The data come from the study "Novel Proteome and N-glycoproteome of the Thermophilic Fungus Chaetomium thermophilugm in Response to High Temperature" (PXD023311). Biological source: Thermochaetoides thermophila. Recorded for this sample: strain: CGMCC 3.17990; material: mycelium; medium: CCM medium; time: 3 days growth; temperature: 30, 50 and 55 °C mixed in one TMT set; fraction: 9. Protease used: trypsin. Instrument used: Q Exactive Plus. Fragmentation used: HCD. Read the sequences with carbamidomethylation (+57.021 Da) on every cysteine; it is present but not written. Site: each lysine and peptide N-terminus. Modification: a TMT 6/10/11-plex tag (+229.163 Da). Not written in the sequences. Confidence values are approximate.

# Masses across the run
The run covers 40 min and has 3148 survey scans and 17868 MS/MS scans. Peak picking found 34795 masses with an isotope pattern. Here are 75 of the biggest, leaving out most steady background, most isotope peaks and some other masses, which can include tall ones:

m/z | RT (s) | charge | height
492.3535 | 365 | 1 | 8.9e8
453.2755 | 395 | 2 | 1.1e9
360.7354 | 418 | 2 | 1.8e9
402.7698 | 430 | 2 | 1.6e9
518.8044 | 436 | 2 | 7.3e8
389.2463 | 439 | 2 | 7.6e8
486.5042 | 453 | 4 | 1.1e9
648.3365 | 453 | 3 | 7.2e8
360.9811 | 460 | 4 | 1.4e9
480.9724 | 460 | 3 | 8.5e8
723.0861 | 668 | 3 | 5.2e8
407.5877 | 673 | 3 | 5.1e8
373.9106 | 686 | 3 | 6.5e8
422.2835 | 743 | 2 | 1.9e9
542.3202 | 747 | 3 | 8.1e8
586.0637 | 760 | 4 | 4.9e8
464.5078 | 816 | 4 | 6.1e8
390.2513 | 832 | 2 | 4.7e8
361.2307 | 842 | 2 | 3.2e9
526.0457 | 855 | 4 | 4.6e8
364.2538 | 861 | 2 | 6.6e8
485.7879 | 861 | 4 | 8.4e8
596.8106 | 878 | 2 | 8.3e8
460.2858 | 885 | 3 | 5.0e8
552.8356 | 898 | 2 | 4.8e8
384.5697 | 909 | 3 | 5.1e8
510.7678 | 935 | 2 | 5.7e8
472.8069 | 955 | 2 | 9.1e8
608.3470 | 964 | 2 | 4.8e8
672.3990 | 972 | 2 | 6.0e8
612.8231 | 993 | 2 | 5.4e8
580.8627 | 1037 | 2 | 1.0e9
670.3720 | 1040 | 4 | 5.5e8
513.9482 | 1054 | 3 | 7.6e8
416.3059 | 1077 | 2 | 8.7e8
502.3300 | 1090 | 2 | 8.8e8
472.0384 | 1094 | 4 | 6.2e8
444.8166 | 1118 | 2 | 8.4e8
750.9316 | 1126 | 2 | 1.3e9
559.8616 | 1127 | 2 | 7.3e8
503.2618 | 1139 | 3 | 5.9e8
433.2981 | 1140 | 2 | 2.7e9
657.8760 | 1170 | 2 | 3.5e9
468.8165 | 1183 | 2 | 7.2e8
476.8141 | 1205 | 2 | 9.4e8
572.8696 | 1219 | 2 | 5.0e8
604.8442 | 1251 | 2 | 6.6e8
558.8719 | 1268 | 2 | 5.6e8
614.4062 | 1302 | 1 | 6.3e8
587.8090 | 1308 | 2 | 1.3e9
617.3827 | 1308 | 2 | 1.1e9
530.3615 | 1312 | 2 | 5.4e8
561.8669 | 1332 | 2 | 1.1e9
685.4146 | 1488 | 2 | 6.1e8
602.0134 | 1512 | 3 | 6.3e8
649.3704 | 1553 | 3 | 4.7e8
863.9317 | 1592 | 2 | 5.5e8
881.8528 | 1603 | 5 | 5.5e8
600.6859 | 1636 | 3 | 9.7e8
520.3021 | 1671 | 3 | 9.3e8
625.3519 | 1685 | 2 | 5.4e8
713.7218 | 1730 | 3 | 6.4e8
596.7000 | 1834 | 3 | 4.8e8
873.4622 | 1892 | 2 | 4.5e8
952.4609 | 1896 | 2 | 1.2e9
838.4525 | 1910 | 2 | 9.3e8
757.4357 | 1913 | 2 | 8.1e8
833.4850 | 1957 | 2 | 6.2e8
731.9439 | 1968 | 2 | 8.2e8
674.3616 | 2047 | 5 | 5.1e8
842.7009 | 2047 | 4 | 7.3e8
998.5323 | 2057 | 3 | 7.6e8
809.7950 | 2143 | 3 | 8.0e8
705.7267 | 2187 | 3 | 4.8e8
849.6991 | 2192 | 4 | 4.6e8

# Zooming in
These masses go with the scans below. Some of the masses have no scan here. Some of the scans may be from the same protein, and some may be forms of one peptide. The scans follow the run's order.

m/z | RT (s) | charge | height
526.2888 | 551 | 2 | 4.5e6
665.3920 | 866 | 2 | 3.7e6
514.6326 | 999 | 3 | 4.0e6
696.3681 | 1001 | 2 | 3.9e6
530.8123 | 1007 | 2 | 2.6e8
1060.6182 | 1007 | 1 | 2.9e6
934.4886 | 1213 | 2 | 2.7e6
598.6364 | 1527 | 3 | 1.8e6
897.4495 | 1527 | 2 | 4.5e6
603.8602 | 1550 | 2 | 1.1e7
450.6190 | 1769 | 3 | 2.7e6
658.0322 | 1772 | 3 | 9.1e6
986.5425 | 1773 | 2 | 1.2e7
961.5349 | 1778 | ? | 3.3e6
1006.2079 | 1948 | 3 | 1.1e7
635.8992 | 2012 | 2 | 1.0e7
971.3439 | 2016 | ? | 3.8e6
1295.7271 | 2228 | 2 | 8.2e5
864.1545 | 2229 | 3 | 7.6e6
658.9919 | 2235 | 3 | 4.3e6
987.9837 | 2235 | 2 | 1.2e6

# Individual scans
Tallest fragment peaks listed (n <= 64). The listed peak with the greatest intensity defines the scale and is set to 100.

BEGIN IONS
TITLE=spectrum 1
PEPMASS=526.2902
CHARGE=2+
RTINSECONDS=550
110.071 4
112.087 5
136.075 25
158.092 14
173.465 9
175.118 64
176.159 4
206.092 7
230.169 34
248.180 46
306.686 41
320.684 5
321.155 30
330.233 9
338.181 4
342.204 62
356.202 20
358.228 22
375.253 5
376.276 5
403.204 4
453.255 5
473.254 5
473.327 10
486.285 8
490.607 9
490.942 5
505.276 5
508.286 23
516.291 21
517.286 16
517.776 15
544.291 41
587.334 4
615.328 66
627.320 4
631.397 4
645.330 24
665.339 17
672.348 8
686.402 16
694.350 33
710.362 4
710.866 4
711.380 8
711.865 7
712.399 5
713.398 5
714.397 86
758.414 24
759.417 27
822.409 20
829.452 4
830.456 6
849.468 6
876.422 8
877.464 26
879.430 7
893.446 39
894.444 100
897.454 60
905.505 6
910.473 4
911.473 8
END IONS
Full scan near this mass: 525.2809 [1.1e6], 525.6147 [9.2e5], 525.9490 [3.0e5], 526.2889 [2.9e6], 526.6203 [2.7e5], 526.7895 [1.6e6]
Matched peaks: 175.118 y1 +R; 338.181 y2 +Y; 508.286 y4 +AV; 694.350 y6 +GE; 358.228 b1 +Q; 544.291 b3 +GE; 615.328 b4 +A; 714.397 b5 +V; 877.464 b6 +Y; 158.092 y1-NH3; 321.155 y2-NH3; 330.233 a1; 516.291 a3; 587.334 a4; 686.402 a5; 849.468 a6; 517.286 p-H2O++; 517.776 p-NH3++; 112.087 Imm-R-NH3; 136.075 Imm-Y; 230.169 cleaved tag
Matches:
1. QGEAVYR (98%)

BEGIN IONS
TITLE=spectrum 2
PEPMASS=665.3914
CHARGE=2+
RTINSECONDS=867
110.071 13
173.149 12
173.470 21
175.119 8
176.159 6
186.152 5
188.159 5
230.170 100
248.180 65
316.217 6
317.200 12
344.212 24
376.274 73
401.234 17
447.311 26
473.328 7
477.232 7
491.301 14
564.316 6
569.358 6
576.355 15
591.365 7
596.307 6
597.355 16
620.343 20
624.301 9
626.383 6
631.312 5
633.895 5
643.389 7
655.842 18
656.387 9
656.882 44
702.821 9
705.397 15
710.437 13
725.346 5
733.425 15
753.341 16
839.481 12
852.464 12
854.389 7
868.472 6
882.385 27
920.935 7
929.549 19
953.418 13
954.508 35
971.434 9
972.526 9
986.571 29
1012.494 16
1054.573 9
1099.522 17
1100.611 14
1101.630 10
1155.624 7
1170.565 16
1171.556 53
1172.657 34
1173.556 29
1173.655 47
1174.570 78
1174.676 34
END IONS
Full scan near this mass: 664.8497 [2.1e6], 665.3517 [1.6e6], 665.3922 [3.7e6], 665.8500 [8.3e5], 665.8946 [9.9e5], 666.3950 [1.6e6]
Matched peaks: 376.274 y1 +K; 491.301 y2 +D; 620.343 y3 +E; 733.425 y4 +I; 929.549 y6 +PV; 986.571 y7 +G; 344.212 b1 +N; 401.234 b2 +G; 597.355 b4 +PV; 710.437 b5 +I; 839.481 b6 +E; 954.508 b7 +D; 316.217 a1; 569.358 a4; 656.387 p-H2O++; 656.882 p-NH3++; 230.170 cleaved tag
Matches:
1. NGPVIEDK (99%)
Another precursor seems to contribute: SCFEEAK [z=2] - 447.311 y2; 477.232 b2; 576.355 y3; 624.301 b3; 705.397 y4; 753.341 b4; 852.464 y5; 882.385 b5; 953.418 b6; 1012.494 y6

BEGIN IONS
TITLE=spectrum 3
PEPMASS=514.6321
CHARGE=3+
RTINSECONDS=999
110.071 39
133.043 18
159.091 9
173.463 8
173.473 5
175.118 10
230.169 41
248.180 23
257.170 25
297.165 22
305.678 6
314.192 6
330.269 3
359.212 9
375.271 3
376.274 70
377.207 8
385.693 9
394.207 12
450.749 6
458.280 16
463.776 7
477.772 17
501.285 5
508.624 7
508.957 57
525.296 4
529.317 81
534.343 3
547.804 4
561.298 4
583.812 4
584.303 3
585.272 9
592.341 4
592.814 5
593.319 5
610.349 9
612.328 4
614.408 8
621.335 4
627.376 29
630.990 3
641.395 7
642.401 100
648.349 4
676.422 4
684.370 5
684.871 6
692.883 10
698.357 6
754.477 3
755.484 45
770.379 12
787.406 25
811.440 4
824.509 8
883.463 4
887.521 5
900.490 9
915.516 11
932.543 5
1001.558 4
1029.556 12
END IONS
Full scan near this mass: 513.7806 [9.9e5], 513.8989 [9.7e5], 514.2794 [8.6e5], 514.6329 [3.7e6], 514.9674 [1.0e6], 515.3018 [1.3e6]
Matched peaks: 376.274 y1 +K; 257.170 y2++ +H; 627.376 y3 +N; 314.192 y3++; 787.406 y4 +C; 394.207 y4++; 900.490 y5 +L; 450.749 y5++; 592.341 y8++ +VAI; 359.212 b1 +E; 458.280 b2 +V; 529.317 b3 +A; 642.401 b4 +I; 755.484 b5 +L; 915.516 b6 +C; 1029.556 b7 +N; 583.812 b8++ +H; 610.349 y3-NH3; 305.678 y3-NH3++; 770.379 y4-NH3; 385.693 y4-NH3++; 883.463 y5-NH3; 614.408 a4; 887.521 a6; 1001.558 a7; 508.624 p-H2O+++; 508.957 p-NH3+++; 110.071 Imm-H; 133.043 Imm-C(cam); 230.169 cleaved tag
Matches:
1. EVAILCNHK (99%)

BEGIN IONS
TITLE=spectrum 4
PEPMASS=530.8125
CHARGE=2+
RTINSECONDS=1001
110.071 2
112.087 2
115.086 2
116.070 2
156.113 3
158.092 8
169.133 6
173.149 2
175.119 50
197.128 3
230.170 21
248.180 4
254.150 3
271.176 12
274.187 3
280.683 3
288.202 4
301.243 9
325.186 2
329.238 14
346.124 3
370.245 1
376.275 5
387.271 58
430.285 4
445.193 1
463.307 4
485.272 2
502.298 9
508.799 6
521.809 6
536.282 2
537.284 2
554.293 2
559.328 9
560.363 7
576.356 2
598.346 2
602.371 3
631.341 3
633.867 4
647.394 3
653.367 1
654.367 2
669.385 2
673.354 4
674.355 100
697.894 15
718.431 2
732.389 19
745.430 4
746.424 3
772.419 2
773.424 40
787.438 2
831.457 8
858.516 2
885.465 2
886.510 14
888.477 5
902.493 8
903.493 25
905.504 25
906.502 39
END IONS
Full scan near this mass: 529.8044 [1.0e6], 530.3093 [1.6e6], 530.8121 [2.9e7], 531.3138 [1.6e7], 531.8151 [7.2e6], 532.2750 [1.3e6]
Matched peaks: 175.119 y1 +R; 288.202 y2 +L; 387.271 y3 +V; 502.298 y4 +D; 631.341 y5 +E; 732.389 y6 +T; 329.238 b1 +V; 430.285 b2 +T; 559.328 b3 +E; 674.355 b4 +D; 773.424 b5 +V; 886.510 b6 +L; 158.092 y1-NH3; 271.176 y2-NH3; 370.245 y3-NH3; 485.272 y4-NH3; 301.243 a1; 745.430 a5; 858.516 a6; 521.809 p-H2O++; 346.124 internal TED; 445.193 internal TEDV; 112.087 Imm-R-NH3; 230.170 cleaved tag
Matches:
1. VTEDVLR (99%)

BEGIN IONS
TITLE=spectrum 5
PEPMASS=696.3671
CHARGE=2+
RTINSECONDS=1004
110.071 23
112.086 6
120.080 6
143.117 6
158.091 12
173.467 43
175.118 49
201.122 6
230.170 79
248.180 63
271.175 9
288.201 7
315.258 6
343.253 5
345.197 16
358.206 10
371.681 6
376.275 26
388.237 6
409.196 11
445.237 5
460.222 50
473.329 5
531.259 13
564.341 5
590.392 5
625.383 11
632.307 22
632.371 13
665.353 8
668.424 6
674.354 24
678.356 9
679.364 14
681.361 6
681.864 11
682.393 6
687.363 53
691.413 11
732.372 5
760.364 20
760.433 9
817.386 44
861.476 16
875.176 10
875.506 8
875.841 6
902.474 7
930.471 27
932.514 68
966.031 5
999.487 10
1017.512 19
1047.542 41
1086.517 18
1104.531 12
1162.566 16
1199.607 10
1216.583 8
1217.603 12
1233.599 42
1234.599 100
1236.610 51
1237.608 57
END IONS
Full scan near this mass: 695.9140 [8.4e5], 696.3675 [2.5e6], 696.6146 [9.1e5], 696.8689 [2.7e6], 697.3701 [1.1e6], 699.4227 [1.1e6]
Matched peaks: 175.118 y1 +R; 288.201 y2 +L; 632.371 y6; 760.433 y7 +Q; 861.476 y8 +T; 932.514 y9 +A; 1047.542 y10 +D; 345.197 b1 +D; 460.222 b2 +D; 531.259 b3 +A; 632.307 b4 +T; 760.364 b5 +Q; 817.386 b6 +G; 930.471 b7 +L; 1104.531 b9 +SS; 158.091 y1-NH3; 271.175 y2-NH3; 358.206 y3-NH3; 445.237 y4-NH3; 999.487 b8-H2O; 1086.517 b9-H2O; 1199.607 b10-H2O; 732.372 a5; 902.474 a7; 687.363 p-H2O++; 201.122 internal LS; 112.086 Imm-R-NH3; 230.170 cleaved tag
Matches:
1. DDATQGLSSLR (99%)

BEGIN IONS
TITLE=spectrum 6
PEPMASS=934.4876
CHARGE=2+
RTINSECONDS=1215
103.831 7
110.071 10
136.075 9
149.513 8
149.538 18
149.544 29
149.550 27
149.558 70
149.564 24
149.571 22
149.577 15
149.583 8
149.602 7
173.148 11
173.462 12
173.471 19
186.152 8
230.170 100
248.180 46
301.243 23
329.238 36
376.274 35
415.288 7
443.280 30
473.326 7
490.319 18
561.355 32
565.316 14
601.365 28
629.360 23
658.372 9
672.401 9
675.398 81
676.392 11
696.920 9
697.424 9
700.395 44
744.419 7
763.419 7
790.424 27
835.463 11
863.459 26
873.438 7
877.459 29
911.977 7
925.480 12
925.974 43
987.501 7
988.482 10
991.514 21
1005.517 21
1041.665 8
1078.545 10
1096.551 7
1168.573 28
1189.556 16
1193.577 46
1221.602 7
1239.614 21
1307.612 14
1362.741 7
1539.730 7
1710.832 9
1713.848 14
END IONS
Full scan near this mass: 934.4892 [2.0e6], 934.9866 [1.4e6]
Matched peaks: 376.274 y1 +K; 490.319 y2 +N; 561.355 y3 +A; 675.398 y4 +N; 790.424 y5 +N(+0.98); 877.459 y6 +S; 1005.517 y7 +Q; 1168.573 y8 +Y; 1239.614 y9 +A; 1539.730 y11 +NW; 329.238 b1 +V; 443.280 b2 +N; 629.360 b3 +W; 700.395 b4 +A; 863.459 b5 +Y; 991.514 b6 +Q; 1078.545 b7 +S; 1193.577 b8 +N(+0.98); 1307.612 b9 +N; 658.372 y4-NH3; 987.501 y7-H2O; 988.482 y7-NH3; 1221.602 y9-H2O; 301.243 a1; 415.288 a2; 601.365 a3; 672.401 a4; 835.463 a5; 925.480 p-H2O++; 925.974 p-NH3++; 136.075 Imm-Y; 230.170 cleaved tag
Matches:
1. VNWAYQSN(+0.98)NANK (99%)

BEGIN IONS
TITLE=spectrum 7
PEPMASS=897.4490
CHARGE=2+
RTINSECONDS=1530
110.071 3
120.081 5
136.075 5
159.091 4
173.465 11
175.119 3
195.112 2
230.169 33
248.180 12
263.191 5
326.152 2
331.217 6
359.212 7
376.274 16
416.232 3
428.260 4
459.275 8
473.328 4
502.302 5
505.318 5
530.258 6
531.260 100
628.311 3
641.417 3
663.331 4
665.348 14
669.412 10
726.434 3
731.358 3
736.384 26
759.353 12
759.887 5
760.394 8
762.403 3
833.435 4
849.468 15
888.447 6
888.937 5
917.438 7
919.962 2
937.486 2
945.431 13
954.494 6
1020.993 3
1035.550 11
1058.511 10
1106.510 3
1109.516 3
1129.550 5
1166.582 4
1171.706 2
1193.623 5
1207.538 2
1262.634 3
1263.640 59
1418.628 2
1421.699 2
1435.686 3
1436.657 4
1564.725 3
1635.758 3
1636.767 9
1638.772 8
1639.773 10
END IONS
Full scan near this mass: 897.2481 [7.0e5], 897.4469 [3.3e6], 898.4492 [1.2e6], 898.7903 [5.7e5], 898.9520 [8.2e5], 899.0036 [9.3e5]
Matched peaks: 376.274 y1 +K; 505.318 y2 +E; 665.348 y3 +C; 736.384 y4 +A; 849.468 y5 +I; 1035.550 y6 +W; 1166.582 y7 +M; 1263.640 y8 +P; 1435.686 y10 +GD; 359.212 b1 +E; 416.232 b2 +G; 531.260 b3 +D; 628.311 b4 +P; 759.353 b5 +M; 945.431 b6 +W; 1058.511 b7 +I; 1129.550 b8 +A; 1418.628 b10 +CE; 331.217 a1; 731.358 a5; 917.438 a6; 888.447 p-H2O++; 888.937 p-NH3++; 159.091 Imm-W; 230.169 cleaved tag
Matches:
1. EGDPMWIACEK (99%)

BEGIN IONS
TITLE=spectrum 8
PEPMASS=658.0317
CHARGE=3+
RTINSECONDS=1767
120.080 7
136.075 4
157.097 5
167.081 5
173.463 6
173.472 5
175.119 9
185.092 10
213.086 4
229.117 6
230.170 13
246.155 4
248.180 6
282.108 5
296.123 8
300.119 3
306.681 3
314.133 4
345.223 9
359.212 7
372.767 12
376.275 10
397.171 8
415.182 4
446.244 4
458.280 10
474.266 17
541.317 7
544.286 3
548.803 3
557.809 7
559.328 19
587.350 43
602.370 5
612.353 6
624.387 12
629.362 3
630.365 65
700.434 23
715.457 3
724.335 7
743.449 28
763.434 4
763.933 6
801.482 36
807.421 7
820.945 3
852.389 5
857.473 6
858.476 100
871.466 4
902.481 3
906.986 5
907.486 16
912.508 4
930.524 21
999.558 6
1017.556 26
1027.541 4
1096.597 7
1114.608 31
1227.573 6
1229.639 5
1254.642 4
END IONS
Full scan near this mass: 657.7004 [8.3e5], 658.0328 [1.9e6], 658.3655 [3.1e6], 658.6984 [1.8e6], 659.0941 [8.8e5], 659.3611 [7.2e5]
Matched peaks: 175.119 y1 +R; 246.155 y2 +A; 345.223 y3 +V; 474.266 y4 +E; 587.350 y5 +L; 700.434 y6 +I; 801.482 y7 +T; 930.524 y8 +E; 1017.556 y9 +S; 1114.608 y10 +P; 557.809 y10++; 1229.639 y11 +D; 359.212 b1 +E; 458.280 b2 +V; 559.328 b3 +T; 630.365 b4 +A; 743.449 b5 +I; 858.476 b6 +D; 912.508 y8-H2O; 1096.597 y10-H2O; 548.803 y10-H2O++; 541.317 b3-H2O; 612.353 b4-H2O; 1254.642 b10-H2O; 602.370 a4; 715.457 a5; 157.097 internal PS-CO; 167.081 internal PS-H2O; 185.092 internal PS; 213.086 internal DP; 229.117 internal ID; 282.108 internal DPS-H2O; 296.123 internal PSE-H2O; 300.119 internal DPS; 314.133 internal PSE; 415.182 internal PSET; 230.170 cleaved tag
Matches:
1. EVTAIDPSETILEVAR (99%)

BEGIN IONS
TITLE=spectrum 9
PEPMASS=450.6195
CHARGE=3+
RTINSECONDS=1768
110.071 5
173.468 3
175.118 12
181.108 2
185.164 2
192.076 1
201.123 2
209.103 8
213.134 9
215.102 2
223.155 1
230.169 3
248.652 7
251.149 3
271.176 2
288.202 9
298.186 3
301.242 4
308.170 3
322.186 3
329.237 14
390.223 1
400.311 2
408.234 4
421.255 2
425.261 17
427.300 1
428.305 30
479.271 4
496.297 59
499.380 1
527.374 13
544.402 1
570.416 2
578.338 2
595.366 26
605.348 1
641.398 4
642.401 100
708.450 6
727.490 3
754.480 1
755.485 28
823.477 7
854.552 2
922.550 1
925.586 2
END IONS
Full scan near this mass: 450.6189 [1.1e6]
Matched peaks: 175.118 y1 +R; 288.202 y2 +L; 425.261 y3 +H; 213.134 y3++; 496.297 y4 +A; 248.652 y4++; 595.366 y5 +V; 298.186 y5++; 708.450 y6 +L; 823.477 y7 +D; 922.550 y8 +V; 329.237 b1 +V; 428.305 b2 +V; 527.374 b3 +V; 642.401 b4 +D; 755.485 b5 +L; 854.552 b6 +V; 925.586 b7 +A; 271.176 y2-NH3; 408.234 y3-NH3; 479.271 y4-NH3; 578.338 y5-NH3; 301.242 a1; 400.311 a2; 499.380 a3; 727.490 a5; 181.108 internal AH-CO; 209.103 internal AH; 215.102 internal VD; 223.155 internal HL-CO; 251.149 internal HL; 308.170 internal VAH; 322.186 internal AHL; 421.255 internal LVAH; 110.071 Imm-H; 230.169 cleaved tag
Matches:
1. VVVDLVAHLR (99%)

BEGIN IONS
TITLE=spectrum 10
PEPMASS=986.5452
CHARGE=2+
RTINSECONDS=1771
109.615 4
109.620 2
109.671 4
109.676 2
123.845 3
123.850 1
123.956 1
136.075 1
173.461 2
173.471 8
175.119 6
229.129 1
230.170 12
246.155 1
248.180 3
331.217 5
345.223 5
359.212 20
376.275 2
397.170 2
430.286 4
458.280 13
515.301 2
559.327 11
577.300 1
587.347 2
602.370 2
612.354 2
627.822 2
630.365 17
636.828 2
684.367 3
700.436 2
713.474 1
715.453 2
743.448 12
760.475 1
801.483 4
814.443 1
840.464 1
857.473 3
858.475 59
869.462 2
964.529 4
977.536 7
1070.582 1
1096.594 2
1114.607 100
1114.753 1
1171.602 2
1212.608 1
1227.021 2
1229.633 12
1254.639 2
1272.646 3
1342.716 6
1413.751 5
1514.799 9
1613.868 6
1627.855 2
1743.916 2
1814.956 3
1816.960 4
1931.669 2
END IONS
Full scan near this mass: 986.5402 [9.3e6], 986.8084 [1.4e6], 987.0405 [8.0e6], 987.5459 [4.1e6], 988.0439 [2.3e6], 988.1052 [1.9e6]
The same neutral mass as scan 8, at another charge and at about the same time. Shared peaks include that scan's y1, y2, y3, y5, y6, y7, y10 and y11.
Matched peaks: 175.119 y1 +R; 246.155 y2 +A; 345.223 y3 +V; 587.347 y5 +LE; 700.436 y6 +I; 801.483 y7 +T; 1114.607 y10 +PSE; 1229.633 y11 +D; 1342.716 y12 +I; 1413.751 y13 +A; 1514.799 y14 +T; 1613.868 y15 +V; 359.212 b1 +E; 458.280 b2 +V; 559.327 b3 +T; 630.365 b4 +A; 743.448 b5 +I; 858.475 b6 +D; 1171.602 b9 +PSE; 1272.646 b10 +T; 1627.855 b13 +ILE; 229.129 y2-NH3; 1096.594 y10-H2O; 1212.608 y11-NH3; 612.354 b4-H2O; 840.464 b6-H2O; 1254.639 b10-H2O; 331.217 a1; 430.286 a2; 602.370 a4; 715.453 a5; 977.536 p-H2O++; 230.170 cleaved tag
Matches:
1. EVTAIDPSETILEVAR (99%)

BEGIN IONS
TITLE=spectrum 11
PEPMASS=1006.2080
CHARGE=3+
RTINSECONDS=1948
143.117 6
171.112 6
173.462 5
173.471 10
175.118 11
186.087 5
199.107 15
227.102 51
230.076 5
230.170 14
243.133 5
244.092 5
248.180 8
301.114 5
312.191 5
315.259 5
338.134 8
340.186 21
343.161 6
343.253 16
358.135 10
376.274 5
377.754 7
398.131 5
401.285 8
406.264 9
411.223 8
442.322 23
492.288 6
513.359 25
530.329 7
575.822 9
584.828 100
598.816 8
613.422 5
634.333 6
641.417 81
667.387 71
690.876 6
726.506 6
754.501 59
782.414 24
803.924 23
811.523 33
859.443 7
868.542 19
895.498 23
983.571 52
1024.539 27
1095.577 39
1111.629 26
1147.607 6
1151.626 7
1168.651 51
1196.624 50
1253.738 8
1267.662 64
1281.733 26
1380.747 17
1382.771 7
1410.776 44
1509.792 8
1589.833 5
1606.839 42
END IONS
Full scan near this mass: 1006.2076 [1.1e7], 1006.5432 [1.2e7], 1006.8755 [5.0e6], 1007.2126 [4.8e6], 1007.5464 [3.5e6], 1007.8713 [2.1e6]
Matched peaks: 175.118 y1 +R; 401.285 y3 +LL; 530.329 y4 +E; 667.387 y5 +H; 782.414 y6 +D; 895.498 y7 +I; 1024.539 y8 +E; 1095.577 y9 +A; 1196.624 y10 +T; 598.816 y10++; 1267.662 y11 +A; 634.333 y11++; 1380.747 y12 +I; 690.876 y12++; 1509.792 y13 +E; 1606.839 y14 +P; 803.924 y14++; 343.253 b1 +I; 442.322 b2 +V; 513.359 b3 +A; 641.417 b4 +Q; 754.501 b5 +L; 811.523 b6 +G; 868.542 b7 +G; 983.571 b8 +D; 1111.629 b9 +Q; 1168.651 b10 +G; 1281.733 b11 +L; 1410.776 b12 +E; 859.443 y15-H2O++; 1151.626 b10-NH3; 315.259 a1; 613.422 a4; 726.506 a5; 1253.738 a11; 143.117 internal VA-CO; 171.112 internal VA; 186.087 internal QG; 199.107 internal EP-CO; 227.102 internal EP; 230.076 internal GGD; 243.133 internal LE; 244.092 internal DQ; 301.114 internal GDQ; 340.186 internal LEP; 343.161 internal LGGD; 358.135 internal GGDQ; 411.223 internal PEIA; 230.170 cleaved tag
Matches:
1. IVAQLGGDQGLEPEIATAEIDHELLR (99%)

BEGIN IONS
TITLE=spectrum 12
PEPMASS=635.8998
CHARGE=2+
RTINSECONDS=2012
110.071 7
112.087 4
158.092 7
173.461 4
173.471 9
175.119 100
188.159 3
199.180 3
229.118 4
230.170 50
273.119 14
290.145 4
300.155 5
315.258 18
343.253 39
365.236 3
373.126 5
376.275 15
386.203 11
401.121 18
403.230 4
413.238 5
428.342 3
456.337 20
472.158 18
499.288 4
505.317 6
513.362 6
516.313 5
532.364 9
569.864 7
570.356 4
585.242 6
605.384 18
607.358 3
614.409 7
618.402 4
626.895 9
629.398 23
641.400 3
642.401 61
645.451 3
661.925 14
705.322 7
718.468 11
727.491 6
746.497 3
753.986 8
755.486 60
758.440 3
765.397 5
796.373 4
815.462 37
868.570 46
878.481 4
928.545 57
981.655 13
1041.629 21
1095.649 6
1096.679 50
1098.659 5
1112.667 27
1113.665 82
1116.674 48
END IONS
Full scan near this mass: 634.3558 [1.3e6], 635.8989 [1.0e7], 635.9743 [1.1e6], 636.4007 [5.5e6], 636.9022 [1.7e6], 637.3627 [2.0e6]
Matched peaks: 175.119 y1 +R; 290.145 y2 +D; 403.230 y3 +L; 516.313 y4 +L; 629.398 y5 +I; 758.440 y6 +E; 815.462 y7 +G; 928.545 y8 +L; 343.253 b1 +L; 456.337 b2 +L; 513.362 b3 +G; 642.401 b4 +E; 755.486 b5 +I; 868.570 b6 +L; 981.655 b7 +L; 1096.679 b8 +D; 158.092 y1-NH3; 273.119 y2-NH3; 386.203 y3-NH3; 499.288 y4-NH3; 315.258 a1; 428.342 a2; 614.409 a4; 727.491 a5; 626.895 p-H2O++; 229.118 internal LD; 300.155 internal LGE; 413.238 internal LGEI; 112.087 Imm-R-NH3; 230.170 cleaved tag
Matches:
1. LLGEILLDR (99%)

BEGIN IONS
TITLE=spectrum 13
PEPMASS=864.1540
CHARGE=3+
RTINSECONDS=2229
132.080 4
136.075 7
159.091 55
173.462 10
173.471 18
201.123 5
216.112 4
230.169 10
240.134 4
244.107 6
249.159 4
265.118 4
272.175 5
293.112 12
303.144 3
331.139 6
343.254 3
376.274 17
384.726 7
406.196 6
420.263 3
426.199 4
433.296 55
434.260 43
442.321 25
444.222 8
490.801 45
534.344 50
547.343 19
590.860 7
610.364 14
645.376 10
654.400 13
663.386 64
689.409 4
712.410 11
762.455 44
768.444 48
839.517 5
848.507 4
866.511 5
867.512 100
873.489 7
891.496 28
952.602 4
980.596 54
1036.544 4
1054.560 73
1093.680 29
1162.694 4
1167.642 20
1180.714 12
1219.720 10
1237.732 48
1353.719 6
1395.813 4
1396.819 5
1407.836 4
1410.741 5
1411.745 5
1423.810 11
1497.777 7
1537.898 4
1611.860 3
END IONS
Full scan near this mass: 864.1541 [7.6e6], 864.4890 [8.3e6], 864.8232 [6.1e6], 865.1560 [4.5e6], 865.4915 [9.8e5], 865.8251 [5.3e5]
Matched peaks: 376.274 y1 +K; 433.296 y2 +G; 534.344 y3 +T; 663.386 y4 +E; 762.455 y5 +V; 891.496 y6 +E; 1054.560 y7 +Y; 1167.642 y8 +I; 1353.719 y9 +W; 1410.741 y10 +G; 1497.777 y11 +S; 343.254 b1 +L; 442.321 b2 +V; 654.400 b4 +PD; 768.444 b5 +N; 867.512 b6 +V; 980.596 b7 +I; 1093.680 b8 +L; 1180.714 b9 +S; 1237.732 b10 +G; 1423.810 b11 +W; 645.376 y4-H2O; 873.489 y6-H2O; 1036.544 y7-H2O; 1162.694 b9-H2O; 1219.720 b10-H2O; 839.517 a6; 952.602 a7; 1395.813 a11; 201.123 internal LS; 216.112 internal GW-CO; 244.107 internal GW; 265.118 internal YE-CO; 293.112 internal YE; 331.139 internal SGW; 406.196 internal IYE; 426.199 internal VPDN; 444.222 internal LSGW; 136.075 Imm-Y; 159.091 Imm-W; 230.169 cleaved tag; 1396.819 a11 isotope; 1411.745 y10 isotope
Matches:
1. LVPDNVILSGWIYEVETGK (99%)

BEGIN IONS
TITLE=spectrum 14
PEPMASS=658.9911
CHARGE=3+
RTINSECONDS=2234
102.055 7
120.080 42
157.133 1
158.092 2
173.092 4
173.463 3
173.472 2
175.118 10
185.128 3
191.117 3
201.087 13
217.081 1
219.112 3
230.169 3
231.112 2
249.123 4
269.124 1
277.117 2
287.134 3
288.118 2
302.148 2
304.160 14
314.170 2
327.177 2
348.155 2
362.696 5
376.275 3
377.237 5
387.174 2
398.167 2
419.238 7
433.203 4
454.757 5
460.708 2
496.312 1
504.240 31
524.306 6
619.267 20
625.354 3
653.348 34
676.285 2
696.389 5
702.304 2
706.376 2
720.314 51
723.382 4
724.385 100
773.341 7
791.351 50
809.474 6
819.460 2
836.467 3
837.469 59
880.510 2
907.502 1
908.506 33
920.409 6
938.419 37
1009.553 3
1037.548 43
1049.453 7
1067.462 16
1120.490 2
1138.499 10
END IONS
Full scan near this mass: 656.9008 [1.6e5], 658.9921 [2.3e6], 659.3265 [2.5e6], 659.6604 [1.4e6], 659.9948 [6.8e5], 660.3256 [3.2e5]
Matched peaks: 175.118 y1 +R; 304.160 y2 +E; 433.203 y3 +E; 504.240 y4 +A; 619.267 y5 +D; 720.314 y6 +T; 791.351 y7 +A; 938.419 y8 +F; 1067.462 y9 +E; 1138.499 y10 +A; 377.237 b1 +F; 524.306 b2 +F; 653.348 b3 +E; 724.385 b4 +A; 837.469 b5 +L; 908.506 b6 +A; 1037.548 b7 +E; 158.092 y1-NH3; 287.134 y2-NH3; 702.304 y6-H2O; 773.341 y7-H2O; 387.174 y7-H2O++; 920.409 y8-H2O; 460.708 y8-H2O++; 1049.453 y9-H2O; 1120.490 y10-H2O; 706.376 b4-H2O; 819.460 b5-H2O; 496.312 a2; 625.354 a3; 696.389 a4; 809.474 a5; 880.510 a6; 1009.553 a7; 157.133 internal AL-CO; 173.092 internal AT; 185.128 internal AL; 191.117 internal FA-CO; 201.087 internal EA; 217.081 internal TD; 219.112 internal FA; 249.123 internal FE-CO; 277.117 internal FE; 288.118 internal ATD; 314.170 internal EAL; 348.155 internal FEA; 102.055 Imm-E; 120.080 Imm-F; 230.169 cleaved tag
Matches:
1. FFEALAEFATDAEER (99%)

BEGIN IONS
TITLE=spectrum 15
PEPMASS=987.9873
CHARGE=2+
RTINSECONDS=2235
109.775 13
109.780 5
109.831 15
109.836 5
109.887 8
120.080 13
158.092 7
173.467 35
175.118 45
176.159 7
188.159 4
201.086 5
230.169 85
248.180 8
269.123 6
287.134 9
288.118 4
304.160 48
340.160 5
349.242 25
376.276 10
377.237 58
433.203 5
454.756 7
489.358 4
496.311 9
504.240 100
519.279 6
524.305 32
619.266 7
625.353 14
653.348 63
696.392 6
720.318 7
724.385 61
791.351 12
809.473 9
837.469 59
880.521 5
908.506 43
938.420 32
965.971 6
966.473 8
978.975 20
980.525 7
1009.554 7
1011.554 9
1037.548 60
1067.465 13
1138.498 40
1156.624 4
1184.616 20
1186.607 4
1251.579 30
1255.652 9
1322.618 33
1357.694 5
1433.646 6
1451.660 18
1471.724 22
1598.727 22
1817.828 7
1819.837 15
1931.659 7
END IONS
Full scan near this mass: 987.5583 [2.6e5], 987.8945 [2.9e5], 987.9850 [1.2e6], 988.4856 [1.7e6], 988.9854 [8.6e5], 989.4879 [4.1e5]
The same neutral mass as scan 14, at another charge and at about the same time. The peaks in common include scan 14's y3, y4, y5, y6, y7, y8, y9 and y10.
Matched peaks: 175.118 y1 +R; 304.160 y2 +E; 433.203 y3 +E; 504.240 y4 +A; 619.266 y5 +D; 720.318 y6 +T; 791.351 y7 +A; 938.420 y8 +F; 1067.465 y9 +E; 1138.498 y10 +A; 1251.579 y11 +L; 1322.618 y12 +A; 1451.660 y13 +E; 1598.727 y14 +F; 377.237 b1 +F; 524.305 b2 +F; 653.348 b3 +E; 724.385 b4 +A; 837.469 b5 +L; 908.506 b6 +A; 1037.548 b7 +E; 1184.616 b8 +F; 1255.652 b9 +A; 1471.724 b11 +TD; 158.092 y1-NH3; 287.134 y2-NH3; 1433.646 y13-H2O; 349.242 a1; 496.311 a2; 625.353 a3; 696.392 a4; 809.473 a5; 1009.554 a7; 1156.624 a8; 978.975 p-H2O++; 201.086 internal EA; 288.118 internal ATD; 120.080 Imm-F; 230.169 cleaved tag
Matches:
1. FFEALAEFATDAEER (99%)

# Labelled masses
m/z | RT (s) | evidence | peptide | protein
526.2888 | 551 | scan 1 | QGEAVYR | BSD domain-containing protein (G0SA84)
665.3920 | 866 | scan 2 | NGPVIEDK | DNA topoisomerase I (G0SCM2)
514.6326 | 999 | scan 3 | EVAILCNHK | DNA topoisomerase I (G0SCM2)
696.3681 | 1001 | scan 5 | DDATQGLSSLR | BSD domain-containing protein (G0SA84)
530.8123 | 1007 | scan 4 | VTEDVLR | Putative polyadenylated RNA protein (G0SFK3)
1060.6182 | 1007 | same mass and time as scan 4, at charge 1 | VTEDVLR | Putative polyadenylated RNA protein (G0SFK3)
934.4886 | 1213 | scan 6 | VNWAYQSN(+0.98)NANK | Putative polyadenylated RNA protein (G0SFK3)
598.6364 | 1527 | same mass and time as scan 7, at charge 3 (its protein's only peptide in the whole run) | EGDPMWIACEK | Bromo domain-containing protein (G0S8N9) (rests on one peptide)
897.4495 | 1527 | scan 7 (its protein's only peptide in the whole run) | EGDPMWIACEK | Bromo domain-containing protein (G0S8N9) (rests on one peptide)
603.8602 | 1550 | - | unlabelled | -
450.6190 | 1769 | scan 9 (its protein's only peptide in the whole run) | VVVDLVAHLR | Uncharacterized protein (G0S8P4) (rests on one peptide)
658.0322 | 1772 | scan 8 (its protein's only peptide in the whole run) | EVTAIDPSETILEVAR | COQ3 (rests on one peptide)
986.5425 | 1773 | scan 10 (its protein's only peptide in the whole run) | EVTAIDPSETILEVAR | COQ3 (rests on one peptide)
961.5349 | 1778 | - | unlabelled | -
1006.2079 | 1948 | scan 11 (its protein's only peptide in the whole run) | IVAQLGGDQGLEPEIATAEIDHELLR | Nitrilase-like protein (G0S9F5) (rests on one peptide)
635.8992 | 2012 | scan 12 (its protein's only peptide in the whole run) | LLGEILLDR | Conidiophore development protein hymA (G0RYP0) (rests on one peptide)
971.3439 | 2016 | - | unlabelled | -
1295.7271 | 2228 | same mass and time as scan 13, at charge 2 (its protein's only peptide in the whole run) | LVPDNVILSGWIYEVETGK | Carbonic anhydrase (G0SH88) (rests on one peptide)
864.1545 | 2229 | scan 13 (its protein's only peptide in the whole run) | LVPDNVILSGWIYEVETGK | Carbonic anhydrase (G0SH88) (rests on one peptide)
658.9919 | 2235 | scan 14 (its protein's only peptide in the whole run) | FFEALAEFATDAEER | Sulfite reductase [NADPH] flavoprotein component-like protein (G0S8T8) (rests on one peptide)
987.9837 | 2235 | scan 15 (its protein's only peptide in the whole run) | FFEALAEFATDAEER | Sulfite reductase [NADPH] flavoprotein component-like protein (G0S8T8) (rests on one peptide)

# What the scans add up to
- Scans 1 and 5: 2 peptides of BSD domain-containing protein (CTHT_0041350, G0SA84, Chaetomium thermophilum). These scans cover residues 75-81 and 92-102 of its 462 residues.
- Scans 2 and 3: 2 peptides of DNA topoisomerase I (CTHT_0057730, G0SCM2, Chaetomium thermophilum). These scans cover residues 49-56 and 675-683 of its 896 residues.
- Scans 4 and 6: 2 peptides of Putative polyadenylated RNA protein (CTHT_0071140, G0SFK3, Chaetomium thermophilum). These scans cover residues 104-110 and 165-176 of its 485 residues.